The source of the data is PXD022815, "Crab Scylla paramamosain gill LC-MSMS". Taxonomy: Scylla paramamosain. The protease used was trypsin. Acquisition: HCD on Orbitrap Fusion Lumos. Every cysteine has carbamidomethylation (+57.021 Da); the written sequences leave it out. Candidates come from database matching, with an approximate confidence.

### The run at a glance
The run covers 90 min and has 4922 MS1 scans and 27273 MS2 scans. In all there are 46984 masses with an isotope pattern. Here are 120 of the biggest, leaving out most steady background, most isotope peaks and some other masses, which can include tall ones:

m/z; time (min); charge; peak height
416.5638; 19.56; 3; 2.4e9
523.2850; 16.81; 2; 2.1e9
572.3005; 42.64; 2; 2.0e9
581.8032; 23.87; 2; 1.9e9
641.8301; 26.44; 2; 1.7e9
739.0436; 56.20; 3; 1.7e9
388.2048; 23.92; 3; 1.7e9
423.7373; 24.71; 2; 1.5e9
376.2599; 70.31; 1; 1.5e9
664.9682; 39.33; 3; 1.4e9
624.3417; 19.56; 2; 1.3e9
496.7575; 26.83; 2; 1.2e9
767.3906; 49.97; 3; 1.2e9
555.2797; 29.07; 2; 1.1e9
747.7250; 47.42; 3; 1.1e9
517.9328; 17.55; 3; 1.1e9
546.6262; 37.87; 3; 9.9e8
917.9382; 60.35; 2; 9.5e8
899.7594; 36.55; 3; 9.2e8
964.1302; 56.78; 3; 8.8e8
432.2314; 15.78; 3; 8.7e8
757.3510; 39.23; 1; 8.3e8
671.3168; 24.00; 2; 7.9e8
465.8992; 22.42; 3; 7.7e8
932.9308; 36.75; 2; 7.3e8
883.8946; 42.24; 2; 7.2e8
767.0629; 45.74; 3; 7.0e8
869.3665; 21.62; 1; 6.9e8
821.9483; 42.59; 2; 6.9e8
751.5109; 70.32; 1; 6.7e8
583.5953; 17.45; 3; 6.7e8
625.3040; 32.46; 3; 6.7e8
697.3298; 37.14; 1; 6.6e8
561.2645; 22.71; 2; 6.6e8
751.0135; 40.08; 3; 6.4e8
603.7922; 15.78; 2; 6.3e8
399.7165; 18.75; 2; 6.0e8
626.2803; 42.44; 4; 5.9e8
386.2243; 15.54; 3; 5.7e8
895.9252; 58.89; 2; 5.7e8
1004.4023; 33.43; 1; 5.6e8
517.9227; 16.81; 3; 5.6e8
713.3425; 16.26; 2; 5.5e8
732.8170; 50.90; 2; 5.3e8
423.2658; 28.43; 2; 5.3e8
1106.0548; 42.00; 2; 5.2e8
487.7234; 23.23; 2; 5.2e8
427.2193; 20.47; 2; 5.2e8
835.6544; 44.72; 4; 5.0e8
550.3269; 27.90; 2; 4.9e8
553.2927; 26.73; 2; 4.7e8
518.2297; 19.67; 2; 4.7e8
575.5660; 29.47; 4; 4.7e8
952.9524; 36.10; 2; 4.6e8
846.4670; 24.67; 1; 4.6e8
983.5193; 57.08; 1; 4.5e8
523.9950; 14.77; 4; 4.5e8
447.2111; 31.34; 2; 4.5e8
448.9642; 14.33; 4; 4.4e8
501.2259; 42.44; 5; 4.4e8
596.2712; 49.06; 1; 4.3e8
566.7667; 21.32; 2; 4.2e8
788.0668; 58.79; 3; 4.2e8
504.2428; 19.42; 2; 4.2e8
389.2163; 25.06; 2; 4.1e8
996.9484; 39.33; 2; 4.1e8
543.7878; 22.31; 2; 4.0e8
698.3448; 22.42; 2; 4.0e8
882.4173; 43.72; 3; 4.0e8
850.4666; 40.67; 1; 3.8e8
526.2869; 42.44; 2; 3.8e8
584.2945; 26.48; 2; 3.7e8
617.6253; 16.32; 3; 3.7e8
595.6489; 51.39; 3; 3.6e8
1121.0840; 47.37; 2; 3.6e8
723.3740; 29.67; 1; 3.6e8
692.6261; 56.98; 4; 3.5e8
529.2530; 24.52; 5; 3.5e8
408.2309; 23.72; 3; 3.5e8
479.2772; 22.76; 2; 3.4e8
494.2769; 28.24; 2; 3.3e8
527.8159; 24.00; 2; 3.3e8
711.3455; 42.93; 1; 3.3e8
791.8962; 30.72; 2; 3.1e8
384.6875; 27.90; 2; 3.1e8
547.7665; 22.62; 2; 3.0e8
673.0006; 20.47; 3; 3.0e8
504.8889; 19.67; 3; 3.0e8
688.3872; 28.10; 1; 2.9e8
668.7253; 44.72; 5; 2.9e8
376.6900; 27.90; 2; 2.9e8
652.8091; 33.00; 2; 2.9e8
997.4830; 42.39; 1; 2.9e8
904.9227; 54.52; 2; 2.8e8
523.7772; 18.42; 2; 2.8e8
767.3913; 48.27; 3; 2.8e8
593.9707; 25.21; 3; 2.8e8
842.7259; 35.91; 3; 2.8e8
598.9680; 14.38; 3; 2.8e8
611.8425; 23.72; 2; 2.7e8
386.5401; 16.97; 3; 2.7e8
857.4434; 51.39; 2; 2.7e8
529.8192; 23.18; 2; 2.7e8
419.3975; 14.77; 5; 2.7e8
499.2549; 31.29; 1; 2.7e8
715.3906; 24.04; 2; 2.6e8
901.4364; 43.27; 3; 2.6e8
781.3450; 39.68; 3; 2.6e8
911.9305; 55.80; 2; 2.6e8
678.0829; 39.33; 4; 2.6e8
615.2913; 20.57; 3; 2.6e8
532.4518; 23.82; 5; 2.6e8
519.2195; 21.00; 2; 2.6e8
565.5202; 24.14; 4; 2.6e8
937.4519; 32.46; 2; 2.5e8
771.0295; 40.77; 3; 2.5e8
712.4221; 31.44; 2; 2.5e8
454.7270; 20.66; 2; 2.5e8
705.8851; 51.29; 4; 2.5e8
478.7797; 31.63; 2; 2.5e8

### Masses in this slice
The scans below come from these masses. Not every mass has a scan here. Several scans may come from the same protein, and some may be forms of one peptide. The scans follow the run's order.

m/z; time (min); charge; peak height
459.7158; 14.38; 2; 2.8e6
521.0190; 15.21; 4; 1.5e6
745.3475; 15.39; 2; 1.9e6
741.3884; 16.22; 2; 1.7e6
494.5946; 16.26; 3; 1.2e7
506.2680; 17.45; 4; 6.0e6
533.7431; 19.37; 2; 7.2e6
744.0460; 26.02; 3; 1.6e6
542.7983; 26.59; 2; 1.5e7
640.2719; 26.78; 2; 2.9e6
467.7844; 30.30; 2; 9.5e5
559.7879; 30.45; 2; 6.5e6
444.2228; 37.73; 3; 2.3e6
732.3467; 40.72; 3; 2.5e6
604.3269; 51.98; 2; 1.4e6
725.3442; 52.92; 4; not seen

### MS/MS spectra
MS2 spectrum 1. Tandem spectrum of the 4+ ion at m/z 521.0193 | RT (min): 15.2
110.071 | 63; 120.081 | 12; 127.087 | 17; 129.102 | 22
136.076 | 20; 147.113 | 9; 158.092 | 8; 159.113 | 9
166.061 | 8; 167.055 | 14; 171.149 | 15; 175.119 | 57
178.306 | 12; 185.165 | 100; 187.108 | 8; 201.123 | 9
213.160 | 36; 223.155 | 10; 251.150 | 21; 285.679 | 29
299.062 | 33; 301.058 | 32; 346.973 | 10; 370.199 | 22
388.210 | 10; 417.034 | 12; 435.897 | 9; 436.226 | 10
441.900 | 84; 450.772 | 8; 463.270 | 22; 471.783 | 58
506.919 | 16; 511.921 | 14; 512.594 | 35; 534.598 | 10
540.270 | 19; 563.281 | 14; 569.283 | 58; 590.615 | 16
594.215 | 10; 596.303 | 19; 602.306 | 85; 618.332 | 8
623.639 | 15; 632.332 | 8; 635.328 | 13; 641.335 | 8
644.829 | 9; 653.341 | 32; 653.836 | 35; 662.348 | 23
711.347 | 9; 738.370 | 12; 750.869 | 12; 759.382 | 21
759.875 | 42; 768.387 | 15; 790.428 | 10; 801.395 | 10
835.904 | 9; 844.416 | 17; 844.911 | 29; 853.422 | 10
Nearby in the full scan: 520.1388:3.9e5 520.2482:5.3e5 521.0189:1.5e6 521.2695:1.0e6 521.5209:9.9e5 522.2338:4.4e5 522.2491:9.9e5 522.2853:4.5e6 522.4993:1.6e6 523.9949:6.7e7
Candidate: LVVSM[Oxidation]PDHEDRRENLVR
Certainty: 90%
Source protein: Basement membrane-specific heparan sulfate proteoglycan core protein-like (O3P69_003489, A0AAW0UHW4)
Assigned peaks:
185.165	a2+
441.900	y10+++
110.071	H immonium
471.783	y7++
175.119	y1+
759.875	y12-NH3++
213.160	b2+
653.836	y10-NH3++
512.594	y12+++
653.341	y10-H2O++
662.348	y10++
463.270	y7-NH3++
759.382	y12-H2O++
590.615	y14+++
623.639	y15+++
768.387	y12++
594.215	internal-PDHED
159.113	internal-VS-CO
711.347	y11-NH3++
158.092	y1-NH3+
187.108	internal-VS

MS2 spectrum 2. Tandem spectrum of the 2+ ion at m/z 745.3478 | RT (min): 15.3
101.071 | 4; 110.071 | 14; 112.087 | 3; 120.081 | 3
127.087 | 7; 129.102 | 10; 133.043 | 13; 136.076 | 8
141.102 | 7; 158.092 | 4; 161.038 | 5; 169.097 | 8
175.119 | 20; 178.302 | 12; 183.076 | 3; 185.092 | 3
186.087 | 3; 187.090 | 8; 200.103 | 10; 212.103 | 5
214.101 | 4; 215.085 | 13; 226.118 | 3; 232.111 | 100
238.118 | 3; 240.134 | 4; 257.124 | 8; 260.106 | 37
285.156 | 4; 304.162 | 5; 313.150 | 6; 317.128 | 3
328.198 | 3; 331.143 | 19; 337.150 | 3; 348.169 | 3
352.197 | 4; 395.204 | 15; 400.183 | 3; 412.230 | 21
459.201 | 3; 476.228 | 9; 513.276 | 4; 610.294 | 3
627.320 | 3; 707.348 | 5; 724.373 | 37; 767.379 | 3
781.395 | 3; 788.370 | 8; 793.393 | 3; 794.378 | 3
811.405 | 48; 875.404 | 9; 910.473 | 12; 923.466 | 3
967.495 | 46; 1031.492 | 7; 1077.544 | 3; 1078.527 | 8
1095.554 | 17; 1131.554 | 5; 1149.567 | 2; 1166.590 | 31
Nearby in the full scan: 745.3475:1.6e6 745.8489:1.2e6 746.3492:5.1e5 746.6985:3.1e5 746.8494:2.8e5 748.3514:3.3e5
Candidate: CVAQGVSPNTPGM[Oxidation]R
Certainty: 80%
Other possibilities: CVAQGVSPNTP[Oxidation]GMR 15%
Source protein: Basement membrane-specific heparan sulfate proteoglycan core protein-like (O3P69_003489, A0AAW0UHW4)
Assigned peaks (first sequence):
232.111	a2+
811.405	y8-CH4SO+
967.495	y10-CH4SO+
260.106	b2+
724.373	y7-CH4SO+
1166.590	y12-CH4SO+
412.230	y4-CH4SO+
175.119	y1+
331.143	b3+
1095.554	y11-CH4SO+
133.043	a1+
910.473	y9-CH4SO+
476.228	y4+
875.404	y8+
788.370	y7+
257.124	internal-AQG
1031.492	y10+
313.150	internal-PNT
158.092	y1-NH3+
513.276	y5-CH4SO+
285.156	internal-QGV
101.071	Q immonium
112.087	R-NH3 immonium
627.320	y6-CH4SO+
459.201	b4+
400.183	internal-SPNT

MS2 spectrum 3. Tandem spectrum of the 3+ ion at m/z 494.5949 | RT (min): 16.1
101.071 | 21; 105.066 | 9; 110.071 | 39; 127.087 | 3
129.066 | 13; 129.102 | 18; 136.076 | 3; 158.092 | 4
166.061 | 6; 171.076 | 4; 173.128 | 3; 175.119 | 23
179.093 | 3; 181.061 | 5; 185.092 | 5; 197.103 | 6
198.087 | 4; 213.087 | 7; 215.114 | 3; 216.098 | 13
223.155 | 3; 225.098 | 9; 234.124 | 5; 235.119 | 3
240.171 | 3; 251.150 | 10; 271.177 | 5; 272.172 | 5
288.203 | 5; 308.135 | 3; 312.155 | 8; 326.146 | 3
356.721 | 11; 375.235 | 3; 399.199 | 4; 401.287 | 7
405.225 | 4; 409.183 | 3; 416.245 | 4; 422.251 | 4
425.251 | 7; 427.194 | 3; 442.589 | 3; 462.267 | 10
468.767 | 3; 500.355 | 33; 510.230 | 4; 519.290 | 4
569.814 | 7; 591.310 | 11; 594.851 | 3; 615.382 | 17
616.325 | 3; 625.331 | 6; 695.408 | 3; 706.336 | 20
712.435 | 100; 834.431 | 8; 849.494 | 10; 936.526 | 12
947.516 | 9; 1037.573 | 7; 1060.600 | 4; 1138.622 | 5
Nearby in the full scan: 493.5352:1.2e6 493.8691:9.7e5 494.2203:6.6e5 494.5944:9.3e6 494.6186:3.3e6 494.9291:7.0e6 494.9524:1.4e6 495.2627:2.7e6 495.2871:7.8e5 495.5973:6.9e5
Candidate: GASQTTSHPDVIIR
Certainty: 99%
Source protein: Basement membrane-specific heparan sulfate proteoglycan core protein-like (O3P69_003489, A0AAW0UHW4)
Assigned peaks:
712.435	y6+
110.071	H immonium
500.355	y4+
175.119	y1+
101.071	a2+
615.382	y5+
216.098	b3+
129.066	b2+
936.526	y8+
356.721	y6++
849.494	y7+
225.098	internal-SH
312.155	internal-PDV
213.087	internal-PD
569.814	y10++
1037.573	y9+
425.251	y7++
401.287	y3+
625.331	y11-NH3++
197.103	internal-SH-CO
185.092	internal-PD-CO
288.203	y2+
1138.622	y10+
271.177	y2-NH3+
416.245	y7-H2O++
198.087	b3-H2O+
519.290	y9++
158.092	y1-NH3+
468.767	y8++
326.146	b4-H2O+
235.119	internal-HP
695.408	y6-NH3+
427.194	b5-H2O+

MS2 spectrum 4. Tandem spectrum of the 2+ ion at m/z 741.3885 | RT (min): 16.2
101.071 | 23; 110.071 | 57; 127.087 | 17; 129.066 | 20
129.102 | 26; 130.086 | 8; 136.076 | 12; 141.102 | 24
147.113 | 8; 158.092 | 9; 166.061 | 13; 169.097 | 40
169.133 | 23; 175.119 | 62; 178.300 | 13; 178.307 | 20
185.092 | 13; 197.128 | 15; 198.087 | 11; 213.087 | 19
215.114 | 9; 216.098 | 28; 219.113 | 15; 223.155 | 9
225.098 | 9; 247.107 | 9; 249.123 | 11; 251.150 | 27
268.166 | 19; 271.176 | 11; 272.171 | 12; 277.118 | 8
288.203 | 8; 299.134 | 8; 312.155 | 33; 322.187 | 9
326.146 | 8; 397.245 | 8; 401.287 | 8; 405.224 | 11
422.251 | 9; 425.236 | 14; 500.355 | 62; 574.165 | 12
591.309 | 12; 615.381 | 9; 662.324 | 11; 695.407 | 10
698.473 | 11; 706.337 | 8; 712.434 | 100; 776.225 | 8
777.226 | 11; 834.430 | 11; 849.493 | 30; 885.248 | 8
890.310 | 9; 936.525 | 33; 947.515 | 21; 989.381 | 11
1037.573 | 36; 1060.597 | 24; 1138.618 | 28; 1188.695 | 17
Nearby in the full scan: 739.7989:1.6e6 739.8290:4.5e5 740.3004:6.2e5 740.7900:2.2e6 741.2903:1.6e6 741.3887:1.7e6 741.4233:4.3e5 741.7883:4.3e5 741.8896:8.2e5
Same neutral mass as scan 3, at another charge and at about the same time. The peaks in common include that scan's y3+, y4+, y5+, y6+, y7+, y8+, y9+ and y10+.
Candidate: GASQTTSHPDVIIR
Certainty: 99%
Source protein: Basement membrane-specific heparan sulfate proteoglycan core protein-like (O3P69_003489, A0AAW0UHW4)
Assigned peaks:
712.434	y6+
175.119	y1+
500.355	y4+
110.071	H immonium
1037.573	y9+
936.525	y8+
312.155	internal-PDV
849.493	y7+
216.098	b3+
1138.618	y10+
101.071	a2+
129.066	b2+
213.087	internal-PD
425.236	internal-PDVI
185.092	internal-PD-CO
198.087	b3-H2O+
271.176	y2-NH3+
695.407	y6-NH3+
225.098	internal-SH
615.381	y5+
158.092	y1-NH3+
326.146	b4-H2O+
288.203	y2+
401.287	y3+

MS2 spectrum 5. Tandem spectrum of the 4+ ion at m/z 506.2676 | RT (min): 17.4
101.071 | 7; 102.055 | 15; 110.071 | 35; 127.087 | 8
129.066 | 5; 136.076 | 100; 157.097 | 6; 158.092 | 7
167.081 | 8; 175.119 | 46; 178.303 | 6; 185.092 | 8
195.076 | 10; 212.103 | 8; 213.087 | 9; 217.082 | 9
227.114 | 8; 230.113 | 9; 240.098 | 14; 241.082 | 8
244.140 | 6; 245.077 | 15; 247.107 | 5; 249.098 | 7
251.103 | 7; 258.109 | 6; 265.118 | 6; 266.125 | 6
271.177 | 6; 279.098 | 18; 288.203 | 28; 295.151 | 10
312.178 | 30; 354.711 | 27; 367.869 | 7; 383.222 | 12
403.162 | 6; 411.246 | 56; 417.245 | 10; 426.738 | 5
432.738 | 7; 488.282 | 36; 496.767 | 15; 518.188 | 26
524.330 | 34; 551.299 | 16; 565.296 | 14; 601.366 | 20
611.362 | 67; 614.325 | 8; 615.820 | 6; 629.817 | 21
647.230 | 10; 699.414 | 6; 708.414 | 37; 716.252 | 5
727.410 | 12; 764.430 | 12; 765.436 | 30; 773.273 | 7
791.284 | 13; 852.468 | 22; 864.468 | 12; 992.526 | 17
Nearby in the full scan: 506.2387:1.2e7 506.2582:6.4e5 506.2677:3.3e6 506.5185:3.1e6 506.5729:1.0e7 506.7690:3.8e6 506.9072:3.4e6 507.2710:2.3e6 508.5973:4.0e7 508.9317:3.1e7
Candidate: SRPVSSLHQHEYLAELR
Certainty: 99%
Source protein: Protein unzipped (O3P69_002590, A0AAW0UL84)
Assigned peaks:
136.076	Y immonium
175.119	y1+
488.282	y4+
110.071	H immonium
288.203	y2+
629.817	b11++
601.366	y5+
992.526	b9+
102.055	E immonium
496.767	b9++
565.296	b10++
864.468	b8+
727.410	b7+
764.430	y6+
417.245	y3+
614.325	b6+
227.114	b2-NH3+
432.738	b8++
158.092	y1-NH3+
101.071	Q immonium
271.177	y2-NH3+
244.140	b2+
699.414	a7+
Probable co-eluting peptide: QEYDESGPSIVHR (3+), giving b2+ 258.109, y2+ 312.178, y3+ 411.246, y4+ 524.330, y5+ 611.362, y6+ 708.414, y7+ 765.436, y8+ 852.468

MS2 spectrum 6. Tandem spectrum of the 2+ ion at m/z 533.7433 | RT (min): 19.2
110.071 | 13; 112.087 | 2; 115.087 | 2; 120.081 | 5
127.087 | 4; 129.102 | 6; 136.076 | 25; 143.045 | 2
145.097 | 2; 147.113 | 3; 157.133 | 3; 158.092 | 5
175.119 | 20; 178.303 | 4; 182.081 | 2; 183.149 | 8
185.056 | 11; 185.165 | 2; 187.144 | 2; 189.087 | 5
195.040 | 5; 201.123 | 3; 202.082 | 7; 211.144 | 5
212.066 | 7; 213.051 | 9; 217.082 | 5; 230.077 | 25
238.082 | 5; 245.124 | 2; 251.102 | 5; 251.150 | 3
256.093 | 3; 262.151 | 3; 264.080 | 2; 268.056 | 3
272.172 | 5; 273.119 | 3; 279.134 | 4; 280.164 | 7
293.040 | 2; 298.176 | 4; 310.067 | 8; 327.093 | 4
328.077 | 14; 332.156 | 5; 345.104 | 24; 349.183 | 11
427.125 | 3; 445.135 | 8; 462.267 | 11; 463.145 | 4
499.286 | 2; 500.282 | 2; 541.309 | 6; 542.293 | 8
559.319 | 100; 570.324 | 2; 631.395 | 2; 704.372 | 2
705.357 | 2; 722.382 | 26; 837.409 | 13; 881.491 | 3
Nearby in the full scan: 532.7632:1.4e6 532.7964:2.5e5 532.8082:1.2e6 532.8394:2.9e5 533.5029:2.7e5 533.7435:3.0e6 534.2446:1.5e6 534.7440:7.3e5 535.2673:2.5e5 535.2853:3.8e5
Candidate: DNDYPLSSR
Certainty: 99%
Source protein: Basement membrane-specific heparan sulfate proteoglycan core protein-like (O3P69_003489, A0AAW0UHW4)
Assigned peaks:
559.319	y5+
722.382	y6+
230.077	b2+
136.076	Y immonium
345.104	b3+
175.119	y1+
328.077	b3-NH3+
837.409	y7+
462.267	y4+
349.183	y3+
213.051	b2-NH3+
542.293	y5-NH3+
183.149	internal-PL-CO
212.066	b2-H2O+
280.164	y5++
202.082	a2+
541.309	y5-H2O+
332.156	y3-NH3+
158.092	y1-NH3+
211.144	internal-PL
327.093	b3-H2O+
298.176	internal-PLS
262.151	y2+
201.123	internal-LS
112.087	R-NH3 immonium
705.357	y6-NH3+
704.372	y6-H2O+
245.124	y2-NH3+

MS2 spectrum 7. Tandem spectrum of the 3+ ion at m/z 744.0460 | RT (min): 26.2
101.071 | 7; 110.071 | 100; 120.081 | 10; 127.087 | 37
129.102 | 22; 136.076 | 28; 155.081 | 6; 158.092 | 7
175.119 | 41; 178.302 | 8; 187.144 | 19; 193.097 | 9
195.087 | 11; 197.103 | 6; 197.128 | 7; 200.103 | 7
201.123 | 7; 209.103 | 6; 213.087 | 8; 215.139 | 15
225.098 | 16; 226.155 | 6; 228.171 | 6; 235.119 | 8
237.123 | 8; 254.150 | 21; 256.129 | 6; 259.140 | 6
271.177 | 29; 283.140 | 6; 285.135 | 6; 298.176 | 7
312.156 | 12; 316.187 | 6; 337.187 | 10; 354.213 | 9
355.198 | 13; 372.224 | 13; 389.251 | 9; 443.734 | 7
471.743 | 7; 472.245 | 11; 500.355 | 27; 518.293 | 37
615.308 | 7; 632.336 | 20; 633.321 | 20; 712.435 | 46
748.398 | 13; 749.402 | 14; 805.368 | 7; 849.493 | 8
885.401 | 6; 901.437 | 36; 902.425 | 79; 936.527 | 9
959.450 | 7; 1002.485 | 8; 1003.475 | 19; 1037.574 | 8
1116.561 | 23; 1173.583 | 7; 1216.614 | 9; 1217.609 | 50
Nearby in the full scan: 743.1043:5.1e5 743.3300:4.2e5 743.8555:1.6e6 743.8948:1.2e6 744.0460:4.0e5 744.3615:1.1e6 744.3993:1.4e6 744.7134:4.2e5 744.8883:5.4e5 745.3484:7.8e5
Relative to scan 3, this peptide measures about 748.35 Da heavier. Recurring here: scan 3's y1+, y4+, y6+, y7+, y8+ and y9+.
Candidate: ITYSHFGASQTTSHPDVIIR
Certainty: 90%
Source protein: Basement membrane-specific heparan sulfate proteoglycan core protein-like (O3P69_003489, A0AAW0UHW4)
Assigned peaks:
110.071	H immonium
712.435	y6+
175.119	y1+
271.177	y2-NH3+
136.076	Y immonium
500.355	y4+
187.144	a2+
215.139	b2+
312.156	internal-PDV
120.081	F immonium
936.527	y8+
1037.574	y9+
849.493	y7+
197.128	b2-H2O+
101.071	Q immonium
158.092	y1-NH3+

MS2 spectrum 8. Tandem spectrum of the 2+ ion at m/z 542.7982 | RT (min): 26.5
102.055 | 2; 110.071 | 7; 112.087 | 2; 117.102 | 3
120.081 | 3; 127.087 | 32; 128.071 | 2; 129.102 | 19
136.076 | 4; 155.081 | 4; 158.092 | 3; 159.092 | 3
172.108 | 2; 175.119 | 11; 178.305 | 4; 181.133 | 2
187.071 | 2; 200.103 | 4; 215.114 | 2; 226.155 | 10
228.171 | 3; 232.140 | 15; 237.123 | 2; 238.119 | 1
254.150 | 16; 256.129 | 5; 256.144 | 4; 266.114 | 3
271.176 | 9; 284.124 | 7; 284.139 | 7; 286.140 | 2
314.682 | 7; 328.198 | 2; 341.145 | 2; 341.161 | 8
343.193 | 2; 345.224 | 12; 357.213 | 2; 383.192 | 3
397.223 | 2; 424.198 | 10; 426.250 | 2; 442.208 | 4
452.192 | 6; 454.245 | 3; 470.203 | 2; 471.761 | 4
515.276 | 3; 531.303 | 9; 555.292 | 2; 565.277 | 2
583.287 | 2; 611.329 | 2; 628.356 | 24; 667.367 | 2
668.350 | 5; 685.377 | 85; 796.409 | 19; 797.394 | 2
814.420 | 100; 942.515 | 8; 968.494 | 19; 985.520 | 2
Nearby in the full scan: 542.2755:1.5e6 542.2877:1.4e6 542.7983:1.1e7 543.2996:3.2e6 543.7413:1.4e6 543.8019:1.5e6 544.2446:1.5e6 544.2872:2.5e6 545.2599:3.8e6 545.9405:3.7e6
Candidate: VK[Carbamyl]EGPWLGR
Certainty: 50%
Other possibilities: [Carbamyl]-VKEGPWLGR 40%
Source protein: Basement membrane-specific heparan sulfate proteoglycan core protein-like (O3P69_003489, A0AAW0UHW4)
Assigned peaks (first sequence):
814.420	y7+
685.377	y6+
127.087	internal-GP-CO
628.356	y5+
968.494	y8-NH3+
796.409	y7-H2O+
254.150	b2-NH3+
232.140	y2+
345.224	y3+
175.119	y1+
271.176	b2+
531.303	y4+
341.161	internal-GPW
284.139	internal-PW
284.124	internal-EGP
314.682	y5++
668.350	y6-NH3+
256.144	internal-PW-CO
155.081	internal-GP
159.092	W immonium
383.192	b3-NH3+
454.245	internal-GPWL
158.092	y1-NH3+
266.114	internal-EGP-H2O
985.520	y8+
343.193	y6++
328.198	y3-NH3+
611.329	y5-NH3+
397.223	internal-PWL
797.394	y7-NH3+
102.055	E immonium
187.071	internal-EG
215.114	y2-NH3+
112.087	R-NH3 immonium
470.203	internal-EGPW

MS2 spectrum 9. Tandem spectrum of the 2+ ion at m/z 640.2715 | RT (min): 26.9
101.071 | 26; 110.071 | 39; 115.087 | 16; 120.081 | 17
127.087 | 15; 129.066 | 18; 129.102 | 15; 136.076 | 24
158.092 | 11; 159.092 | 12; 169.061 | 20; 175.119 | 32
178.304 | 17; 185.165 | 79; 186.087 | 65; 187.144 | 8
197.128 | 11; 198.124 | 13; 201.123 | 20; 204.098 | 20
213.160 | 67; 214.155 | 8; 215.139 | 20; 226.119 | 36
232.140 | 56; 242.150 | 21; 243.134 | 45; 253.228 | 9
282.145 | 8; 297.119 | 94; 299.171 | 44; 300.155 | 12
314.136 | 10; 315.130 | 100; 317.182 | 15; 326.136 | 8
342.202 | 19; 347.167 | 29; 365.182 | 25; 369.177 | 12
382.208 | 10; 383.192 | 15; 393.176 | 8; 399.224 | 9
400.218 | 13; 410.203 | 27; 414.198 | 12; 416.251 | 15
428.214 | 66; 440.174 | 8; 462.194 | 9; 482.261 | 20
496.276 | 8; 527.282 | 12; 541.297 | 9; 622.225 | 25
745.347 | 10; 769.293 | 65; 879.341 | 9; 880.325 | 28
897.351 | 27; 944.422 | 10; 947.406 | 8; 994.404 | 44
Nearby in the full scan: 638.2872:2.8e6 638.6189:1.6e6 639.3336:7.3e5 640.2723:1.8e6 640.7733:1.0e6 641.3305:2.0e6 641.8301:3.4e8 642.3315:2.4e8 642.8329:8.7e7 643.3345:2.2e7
Candidate: GDLPQFCDDGR
Certainty: 99%
Source protein: Basement membrane-specific heparan sulfate proteoglycan core protein-like (O3P69_003489, A0AAW0UHW4)
Assigned peaks:
769.293	y6+
232.140	y2+
994.404	y8+
175.119	y1+
347.167	y3+
880.325	y7-NH3+
897.351	y7+
101.071	Q immonium
622.225	y5+
365.182	b4-H2O+
120.081	F immonium
383.192	b4+
158.092	y1-NH3+
462.194	y4+
879.341	y7-H2O+
440.174	y7-H2O++

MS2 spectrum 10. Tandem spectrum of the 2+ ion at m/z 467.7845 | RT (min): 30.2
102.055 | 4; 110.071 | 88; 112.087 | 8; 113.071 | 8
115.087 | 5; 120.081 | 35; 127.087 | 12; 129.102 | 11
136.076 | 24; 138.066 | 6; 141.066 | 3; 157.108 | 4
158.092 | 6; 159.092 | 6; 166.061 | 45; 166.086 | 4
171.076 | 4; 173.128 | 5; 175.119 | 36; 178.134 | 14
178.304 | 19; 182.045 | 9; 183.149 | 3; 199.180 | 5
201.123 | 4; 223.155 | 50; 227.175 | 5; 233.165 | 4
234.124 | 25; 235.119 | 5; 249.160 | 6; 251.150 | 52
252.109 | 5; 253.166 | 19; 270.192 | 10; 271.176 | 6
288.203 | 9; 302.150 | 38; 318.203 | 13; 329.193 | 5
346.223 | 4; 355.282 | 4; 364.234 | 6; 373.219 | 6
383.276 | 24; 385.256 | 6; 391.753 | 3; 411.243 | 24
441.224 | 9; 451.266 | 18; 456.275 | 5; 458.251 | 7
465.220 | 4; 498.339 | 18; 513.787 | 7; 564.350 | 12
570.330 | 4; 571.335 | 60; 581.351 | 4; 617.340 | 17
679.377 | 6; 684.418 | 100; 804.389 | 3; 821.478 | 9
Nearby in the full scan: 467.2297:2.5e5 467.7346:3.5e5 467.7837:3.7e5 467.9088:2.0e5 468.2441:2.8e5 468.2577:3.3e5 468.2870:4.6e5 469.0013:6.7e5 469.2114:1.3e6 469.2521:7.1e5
Candidate: IHILRPW
Certainty: 98%
Source protein: Basement membrane-specific heparan sulfate proteoglycan core protein-like (O3P69_003489, A0AAW0UHW4)
Assigned peaks:
684.418	y5+
110.071	H immonium
571.335	y4+
251.150	b2+
223.155	a2+
302.150	y2+
383.276	internal-ILR
411.243	y6++
270.192	internal-LR
441.224	y3-NH3+
821.478	y6+
112.087	R-NH3 immonium
458.251	y3+
364.234	b3+
159.092	W immonium
199.180	internal-IL-CO
227.175	internal-IL
346.223	b3-H2O+

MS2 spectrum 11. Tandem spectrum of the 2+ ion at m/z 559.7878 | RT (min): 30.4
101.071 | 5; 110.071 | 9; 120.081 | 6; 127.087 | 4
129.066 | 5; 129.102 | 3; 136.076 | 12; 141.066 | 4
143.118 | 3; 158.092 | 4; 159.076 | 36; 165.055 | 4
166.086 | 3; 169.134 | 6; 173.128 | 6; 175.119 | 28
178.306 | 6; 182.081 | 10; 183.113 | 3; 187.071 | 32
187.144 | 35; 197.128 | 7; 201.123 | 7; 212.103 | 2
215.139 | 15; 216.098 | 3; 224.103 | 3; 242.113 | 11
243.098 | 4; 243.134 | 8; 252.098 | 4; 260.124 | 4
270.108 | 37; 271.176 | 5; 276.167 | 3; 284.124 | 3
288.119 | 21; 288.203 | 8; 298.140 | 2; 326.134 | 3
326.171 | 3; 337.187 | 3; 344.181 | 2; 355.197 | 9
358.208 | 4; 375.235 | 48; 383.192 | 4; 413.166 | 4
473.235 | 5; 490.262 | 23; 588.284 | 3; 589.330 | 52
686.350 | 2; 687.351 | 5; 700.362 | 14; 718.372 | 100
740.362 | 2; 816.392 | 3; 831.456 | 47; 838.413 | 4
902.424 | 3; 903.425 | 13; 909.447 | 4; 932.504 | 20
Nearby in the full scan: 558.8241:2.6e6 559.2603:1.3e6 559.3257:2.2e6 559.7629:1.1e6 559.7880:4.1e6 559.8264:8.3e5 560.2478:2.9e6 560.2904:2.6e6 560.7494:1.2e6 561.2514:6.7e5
Candidate: DATLEVDSIR
Certainty: 99%
Source protein: Basement membrane-specific heparan sulfate proteoglycan core protein-like (O3P69_003489, A0AAW0UHW4)
Assigned peaks:
718.372	y6+
589.330	y5+
375.235	y3+
831.456	y7+
270.108	b3-H2O+
159.076	a2+
187.144	internal-TL-CO
187.071	b2+
175.119	y1+
490.262	y4+
288.119	b3+
932.504	y8+
215.139	internal-TL
700.362	y6-H2O+
288.203	y2+
243.134	internal-LE
201.123	internal-SI
197.128	internal-TL-H2O
173.128	internal-SI-CO
473.235	y4-NH3+
271.176	y2-NH3+
158.092	y1-NH3+
358.208	y3-NH3+
383.192	b4-H2O+
260.124	a3+
183.113	internal-SI-H2O
326.171	internal-TLE-H2O
344.181	internal-TLE

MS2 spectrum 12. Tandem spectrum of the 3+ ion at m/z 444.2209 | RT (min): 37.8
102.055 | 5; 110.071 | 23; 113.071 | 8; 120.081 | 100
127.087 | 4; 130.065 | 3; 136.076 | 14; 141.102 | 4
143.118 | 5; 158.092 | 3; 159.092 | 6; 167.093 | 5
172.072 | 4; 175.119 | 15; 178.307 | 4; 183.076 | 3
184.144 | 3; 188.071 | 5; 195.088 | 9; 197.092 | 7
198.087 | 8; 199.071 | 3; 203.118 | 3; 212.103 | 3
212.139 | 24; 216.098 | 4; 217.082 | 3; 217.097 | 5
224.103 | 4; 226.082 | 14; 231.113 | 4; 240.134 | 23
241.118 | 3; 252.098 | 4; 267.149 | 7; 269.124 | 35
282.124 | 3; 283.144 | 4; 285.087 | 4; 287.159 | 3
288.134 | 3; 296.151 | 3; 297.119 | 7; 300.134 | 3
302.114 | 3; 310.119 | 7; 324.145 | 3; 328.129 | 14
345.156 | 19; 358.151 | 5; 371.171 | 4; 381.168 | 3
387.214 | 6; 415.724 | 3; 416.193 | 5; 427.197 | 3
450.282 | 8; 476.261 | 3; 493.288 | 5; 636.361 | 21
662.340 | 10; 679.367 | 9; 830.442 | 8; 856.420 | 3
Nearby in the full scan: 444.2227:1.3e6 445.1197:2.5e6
Candidate: no confident match

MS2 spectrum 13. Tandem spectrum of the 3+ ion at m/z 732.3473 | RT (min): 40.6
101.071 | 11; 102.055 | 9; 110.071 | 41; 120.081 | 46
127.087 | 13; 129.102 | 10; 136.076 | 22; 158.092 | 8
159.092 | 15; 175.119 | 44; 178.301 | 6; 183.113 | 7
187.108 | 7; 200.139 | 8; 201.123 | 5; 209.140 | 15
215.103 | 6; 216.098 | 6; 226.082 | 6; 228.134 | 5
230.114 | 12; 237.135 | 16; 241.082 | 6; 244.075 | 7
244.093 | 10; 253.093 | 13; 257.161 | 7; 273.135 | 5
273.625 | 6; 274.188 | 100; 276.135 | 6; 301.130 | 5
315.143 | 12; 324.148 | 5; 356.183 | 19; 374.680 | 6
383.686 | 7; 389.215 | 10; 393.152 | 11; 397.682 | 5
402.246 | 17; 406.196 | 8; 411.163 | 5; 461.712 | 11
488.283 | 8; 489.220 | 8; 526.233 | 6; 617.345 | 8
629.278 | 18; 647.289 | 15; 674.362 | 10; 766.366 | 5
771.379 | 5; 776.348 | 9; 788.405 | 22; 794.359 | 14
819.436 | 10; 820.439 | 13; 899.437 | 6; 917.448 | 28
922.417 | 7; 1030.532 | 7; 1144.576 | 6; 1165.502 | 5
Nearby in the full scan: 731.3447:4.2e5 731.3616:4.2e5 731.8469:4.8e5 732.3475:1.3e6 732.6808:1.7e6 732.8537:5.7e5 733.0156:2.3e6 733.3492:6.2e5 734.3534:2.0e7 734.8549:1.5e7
Candidate: HVHDGTFQENIENWVDVR
Certainty: 99%
Source protein: Basement membrane-specific heparan sulfate proteoglycan core protein-like (O3P69_003489, A0AAW0UHW4)
Assigned peaks:
274.188	y2+
120.081	F immonium
175.119	y1+
110.071	H immonium
917.448	y7+
788.405	y6+
356.183	b3-H2O+
629.278	b6-H2O+
237.135	b2+
159.092	W immonium
209.140	a2+
647.289	b6+
794.359	b7+
253.093	internal-HD
315.143	b6-H2O++
461.712	b8++
101.071	Q immonium
674.362	y5+
389.215	y3+
244.093	internal-EN
776.348	b7-H2O+
102.055	E immonium
488.283	y4+
158.092	y1-NH3+
489.220	b4+
200.139	internal-NI-CO
257.161	y2-NH3+
1030.532	y8+
187.108	internal-VD-CO
922.417	b8+
1144.576	y9+
273.625	b5++
526.233	b9++
226.082	internal-EN-H2O
216.098	internal-EN-CO
215.103	internal-VD
899.437	y7-H2O+
276.135	internal-FQ
766.366	y12-NH3++
411.163	internal-HDGT
1165.502	b10+
397.682	b7++
228.134	internal-NI
301.130	internal-NW
771.379	y6-NH3+
324.148	b6++
273.135	internal-NW-CO

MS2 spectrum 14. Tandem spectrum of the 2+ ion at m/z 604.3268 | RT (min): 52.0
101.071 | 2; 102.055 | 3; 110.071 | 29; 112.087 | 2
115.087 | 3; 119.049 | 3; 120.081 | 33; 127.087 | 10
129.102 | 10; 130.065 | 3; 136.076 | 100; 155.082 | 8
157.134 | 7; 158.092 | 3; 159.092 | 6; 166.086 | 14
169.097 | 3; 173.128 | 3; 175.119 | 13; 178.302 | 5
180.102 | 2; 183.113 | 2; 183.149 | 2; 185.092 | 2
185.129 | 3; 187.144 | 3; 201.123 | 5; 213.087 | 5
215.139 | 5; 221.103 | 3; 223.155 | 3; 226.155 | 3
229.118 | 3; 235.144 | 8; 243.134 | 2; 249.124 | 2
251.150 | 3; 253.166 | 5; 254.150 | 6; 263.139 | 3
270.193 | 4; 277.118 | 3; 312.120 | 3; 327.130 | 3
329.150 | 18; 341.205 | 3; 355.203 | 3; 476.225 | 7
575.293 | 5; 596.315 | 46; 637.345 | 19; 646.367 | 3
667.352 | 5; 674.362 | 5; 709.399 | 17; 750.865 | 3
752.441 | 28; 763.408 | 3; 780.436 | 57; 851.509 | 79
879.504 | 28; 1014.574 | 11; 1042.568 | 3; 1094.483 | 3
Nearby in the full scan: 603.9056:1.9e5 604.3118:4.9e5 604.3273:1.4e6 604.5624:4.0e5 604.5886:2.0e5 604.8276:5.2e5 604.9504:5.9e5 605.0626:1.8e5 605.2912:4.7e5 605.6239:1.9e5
Candidate: LRGPGDLAVYF
Certainty: 99%
Source protein: Basement membrane-specific heparan sulfate proteoglycan core protein-like (O3P69_003489, A0AAW0UHW4)
Assigned peaks:
136.076	Y immonium
851.509	a9+
780.436	b8+
596.315	b6+
120.081	F immonium
879.504	b9+
752.441	a8+
329.150	y2+
709.399	b7+
166.086	y1+
1014.574	a10+
127.087	internal-GP-CO
155.082	internal-GP
235.144	internal-VY-CO
157.134	internal-LA-CO
201.123	internal-DL-CO
253.166	b2-NH3+
270.193	b2+
763.408	b8-NH3+
229.118	internal-DL
327.130	internal-GPGD
263.139	internal-VY
185.129	internal-LA
1042.568	b10+
355.203	b7++
112.087	R-NH3 immonium

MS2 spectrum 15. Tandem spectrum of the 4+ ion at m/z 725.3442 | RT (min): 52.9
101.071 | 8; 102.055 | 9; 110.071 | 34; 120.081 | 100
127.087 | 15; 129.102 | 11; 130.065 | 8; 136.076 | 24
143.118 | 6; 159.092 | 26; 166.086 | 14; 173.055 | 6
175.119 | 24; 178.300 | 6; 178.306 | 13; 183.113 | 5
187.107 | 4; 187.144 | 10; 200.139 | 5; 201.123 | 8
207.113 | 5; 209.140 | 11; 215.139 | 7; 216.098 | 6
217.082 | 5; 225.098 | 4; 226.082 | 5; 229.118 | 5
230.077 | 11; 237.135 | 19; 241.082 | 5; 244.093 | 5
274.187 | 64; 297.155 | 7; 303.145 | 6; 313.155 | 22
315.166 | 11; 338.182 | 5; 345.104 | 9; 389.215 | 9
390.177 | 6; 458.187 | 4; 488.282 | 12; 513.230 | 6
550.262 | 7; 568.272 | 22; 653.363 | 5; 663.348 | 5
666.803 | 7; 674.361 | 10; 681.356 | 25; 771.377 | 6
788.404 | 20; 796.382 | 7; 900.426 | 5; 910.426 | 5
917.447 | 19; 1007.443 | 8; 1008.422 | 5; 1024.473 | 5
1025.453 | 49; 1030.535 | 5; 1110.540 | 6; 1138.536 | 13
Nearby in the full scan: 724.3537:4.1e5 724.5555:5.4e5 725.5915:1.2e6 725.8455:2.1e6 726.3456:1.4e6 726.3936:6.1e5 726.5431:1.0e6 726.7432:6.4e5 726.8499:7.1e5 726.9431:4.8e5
Against scan 13, the neutral mass is about 703.33 Da heavier. The peaks in common include scan 13's y1+, y2+, y3+, y4+, y5+, y6+, y7+ and y8+.
Candidate: GN[Deamidated]GLTLM[Oxidation]HVHDGTFQENIENWVDVR
Certainty: 85%
Other possibilities: other 15%
Source protein: Basement membrane-specific heparan sulfate proteoglycan core protein-like (O3P69_003489, A0AAW0UHW4)
Assigned peaks:
120.081	F immonium
274.187	y2+
110.071	H immonium
159.092	W immonium
175.119	y1+
788.404	y6+
237.135	internal-HV
917.447	y7+
488.282	y4+
230.077	b3+
209.140	internal-HV-CO
674.361	y5+
187.144	internal-LT-CO
102.055	E immonium
389.215	y3+
101.071	Q immonium
666.803	b13-H2O++
215.139	internal-LT
216.098	internal-EN-CO
771.377	y6-NH3+
173.055	b2+
244.093	internal-EN
226.082	internal-EN-H2O
1030.535	y8+
900.426	y7-NH3+

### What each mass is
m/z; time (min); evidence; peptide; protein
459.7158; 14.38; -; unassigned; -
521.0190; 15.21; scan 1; LVVSM[Oxidation]PDHEDRRENLVR; Basement membrane-specific heparan sulfate proteoglycan core protein-like (A0AAW0UHW4)
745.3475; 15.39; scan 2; CVAQGVSPNTPGM[Oxidation]R (site uncertain); Basement membrane-specific heparan sulfate proteoglycan core protein-like (A0AAW0UHW4)
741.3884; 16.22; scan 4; GASQTTSHPDVIIR; Basement membrane-specific heparan sulfate proteoglycan core protein-like (A0AAW0UHW4)
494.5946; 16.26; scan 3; GASQTTSHPDVIIR; Basement membrane-specific heparan sulfate proteoglycan core protein-like (A0AAW0UHW4)
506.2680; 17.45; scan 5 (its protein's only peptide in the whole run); SRPVSSLHQHEYLAELR; Protein unzipped (A0AAW0UL84) (rests on one peptide)
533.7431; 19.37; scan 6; DNDYPLSSR; Basement membrane-specific heparan sulfate proteoglycan core protein-like (A0AAW0UHW4)
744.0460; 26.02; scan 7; ITYSHFGASQTTSHPDVIIR; Basement membrane-specific heparan sulfate proteoglycan core protein-like (A0AAW0UHW4)
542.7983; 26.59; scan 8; VK[Carbamyl]EGPWLGR (site uncertain); Basement membrane-specific heparan sulfate proteoglycan core protein-like (A0AAW0UHW4)
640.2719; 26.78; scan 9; GDLPQFCDDGR; Basement membrane-specific heparan sulfate proteoglycan core protein-like (A0AAW0UHW4)
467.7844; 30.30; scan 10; IHILRPW; Basement membrane-specific heparan sulfate proteoglycan core protein-like (A0AAW0UHW4)
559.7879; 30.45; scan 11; DATLEVDSIR; Basement membrane-specific heparan sulfate proteoglycan core protein-like (A0AAW0UHW4)
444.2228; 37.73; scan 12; unassigned; -
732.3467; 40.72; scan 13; HVHDGTFQENIENWVDVR; Basement membrane-specific heparan sulfate proteoglycan core protein-like (A0AAW0UHW4)
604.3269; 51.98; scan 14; LRGPGDLAVYF; Basement membrane-specific heparan sulfate proteoglycan core protein-like (A0AAW0UHW4)
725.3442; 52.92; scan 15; GN[Deamidated]GLTLM[Oxidation]HVHDGTFQENIENWVDVR; Basement membrane-specific heparan sulfate proteoglycan core protein-like (A0AAW0UHW4)

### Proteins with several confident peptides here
- Scans 1, 2, 3, 4, 6, 7, 8, 9, 10, 11, 13, 14 and 15: 12 peptides of Basement membrane-specific heparan sulfate proteoglycan core protein-like (O3P69_003489, A0AAW0UHW4). These scans cover residues 94-100, 133-142, 153-169, 442-452, 1705-1718, 2130-2138, 2162-2172, 2194-2238 and 2337-2345 of its 2412 residues.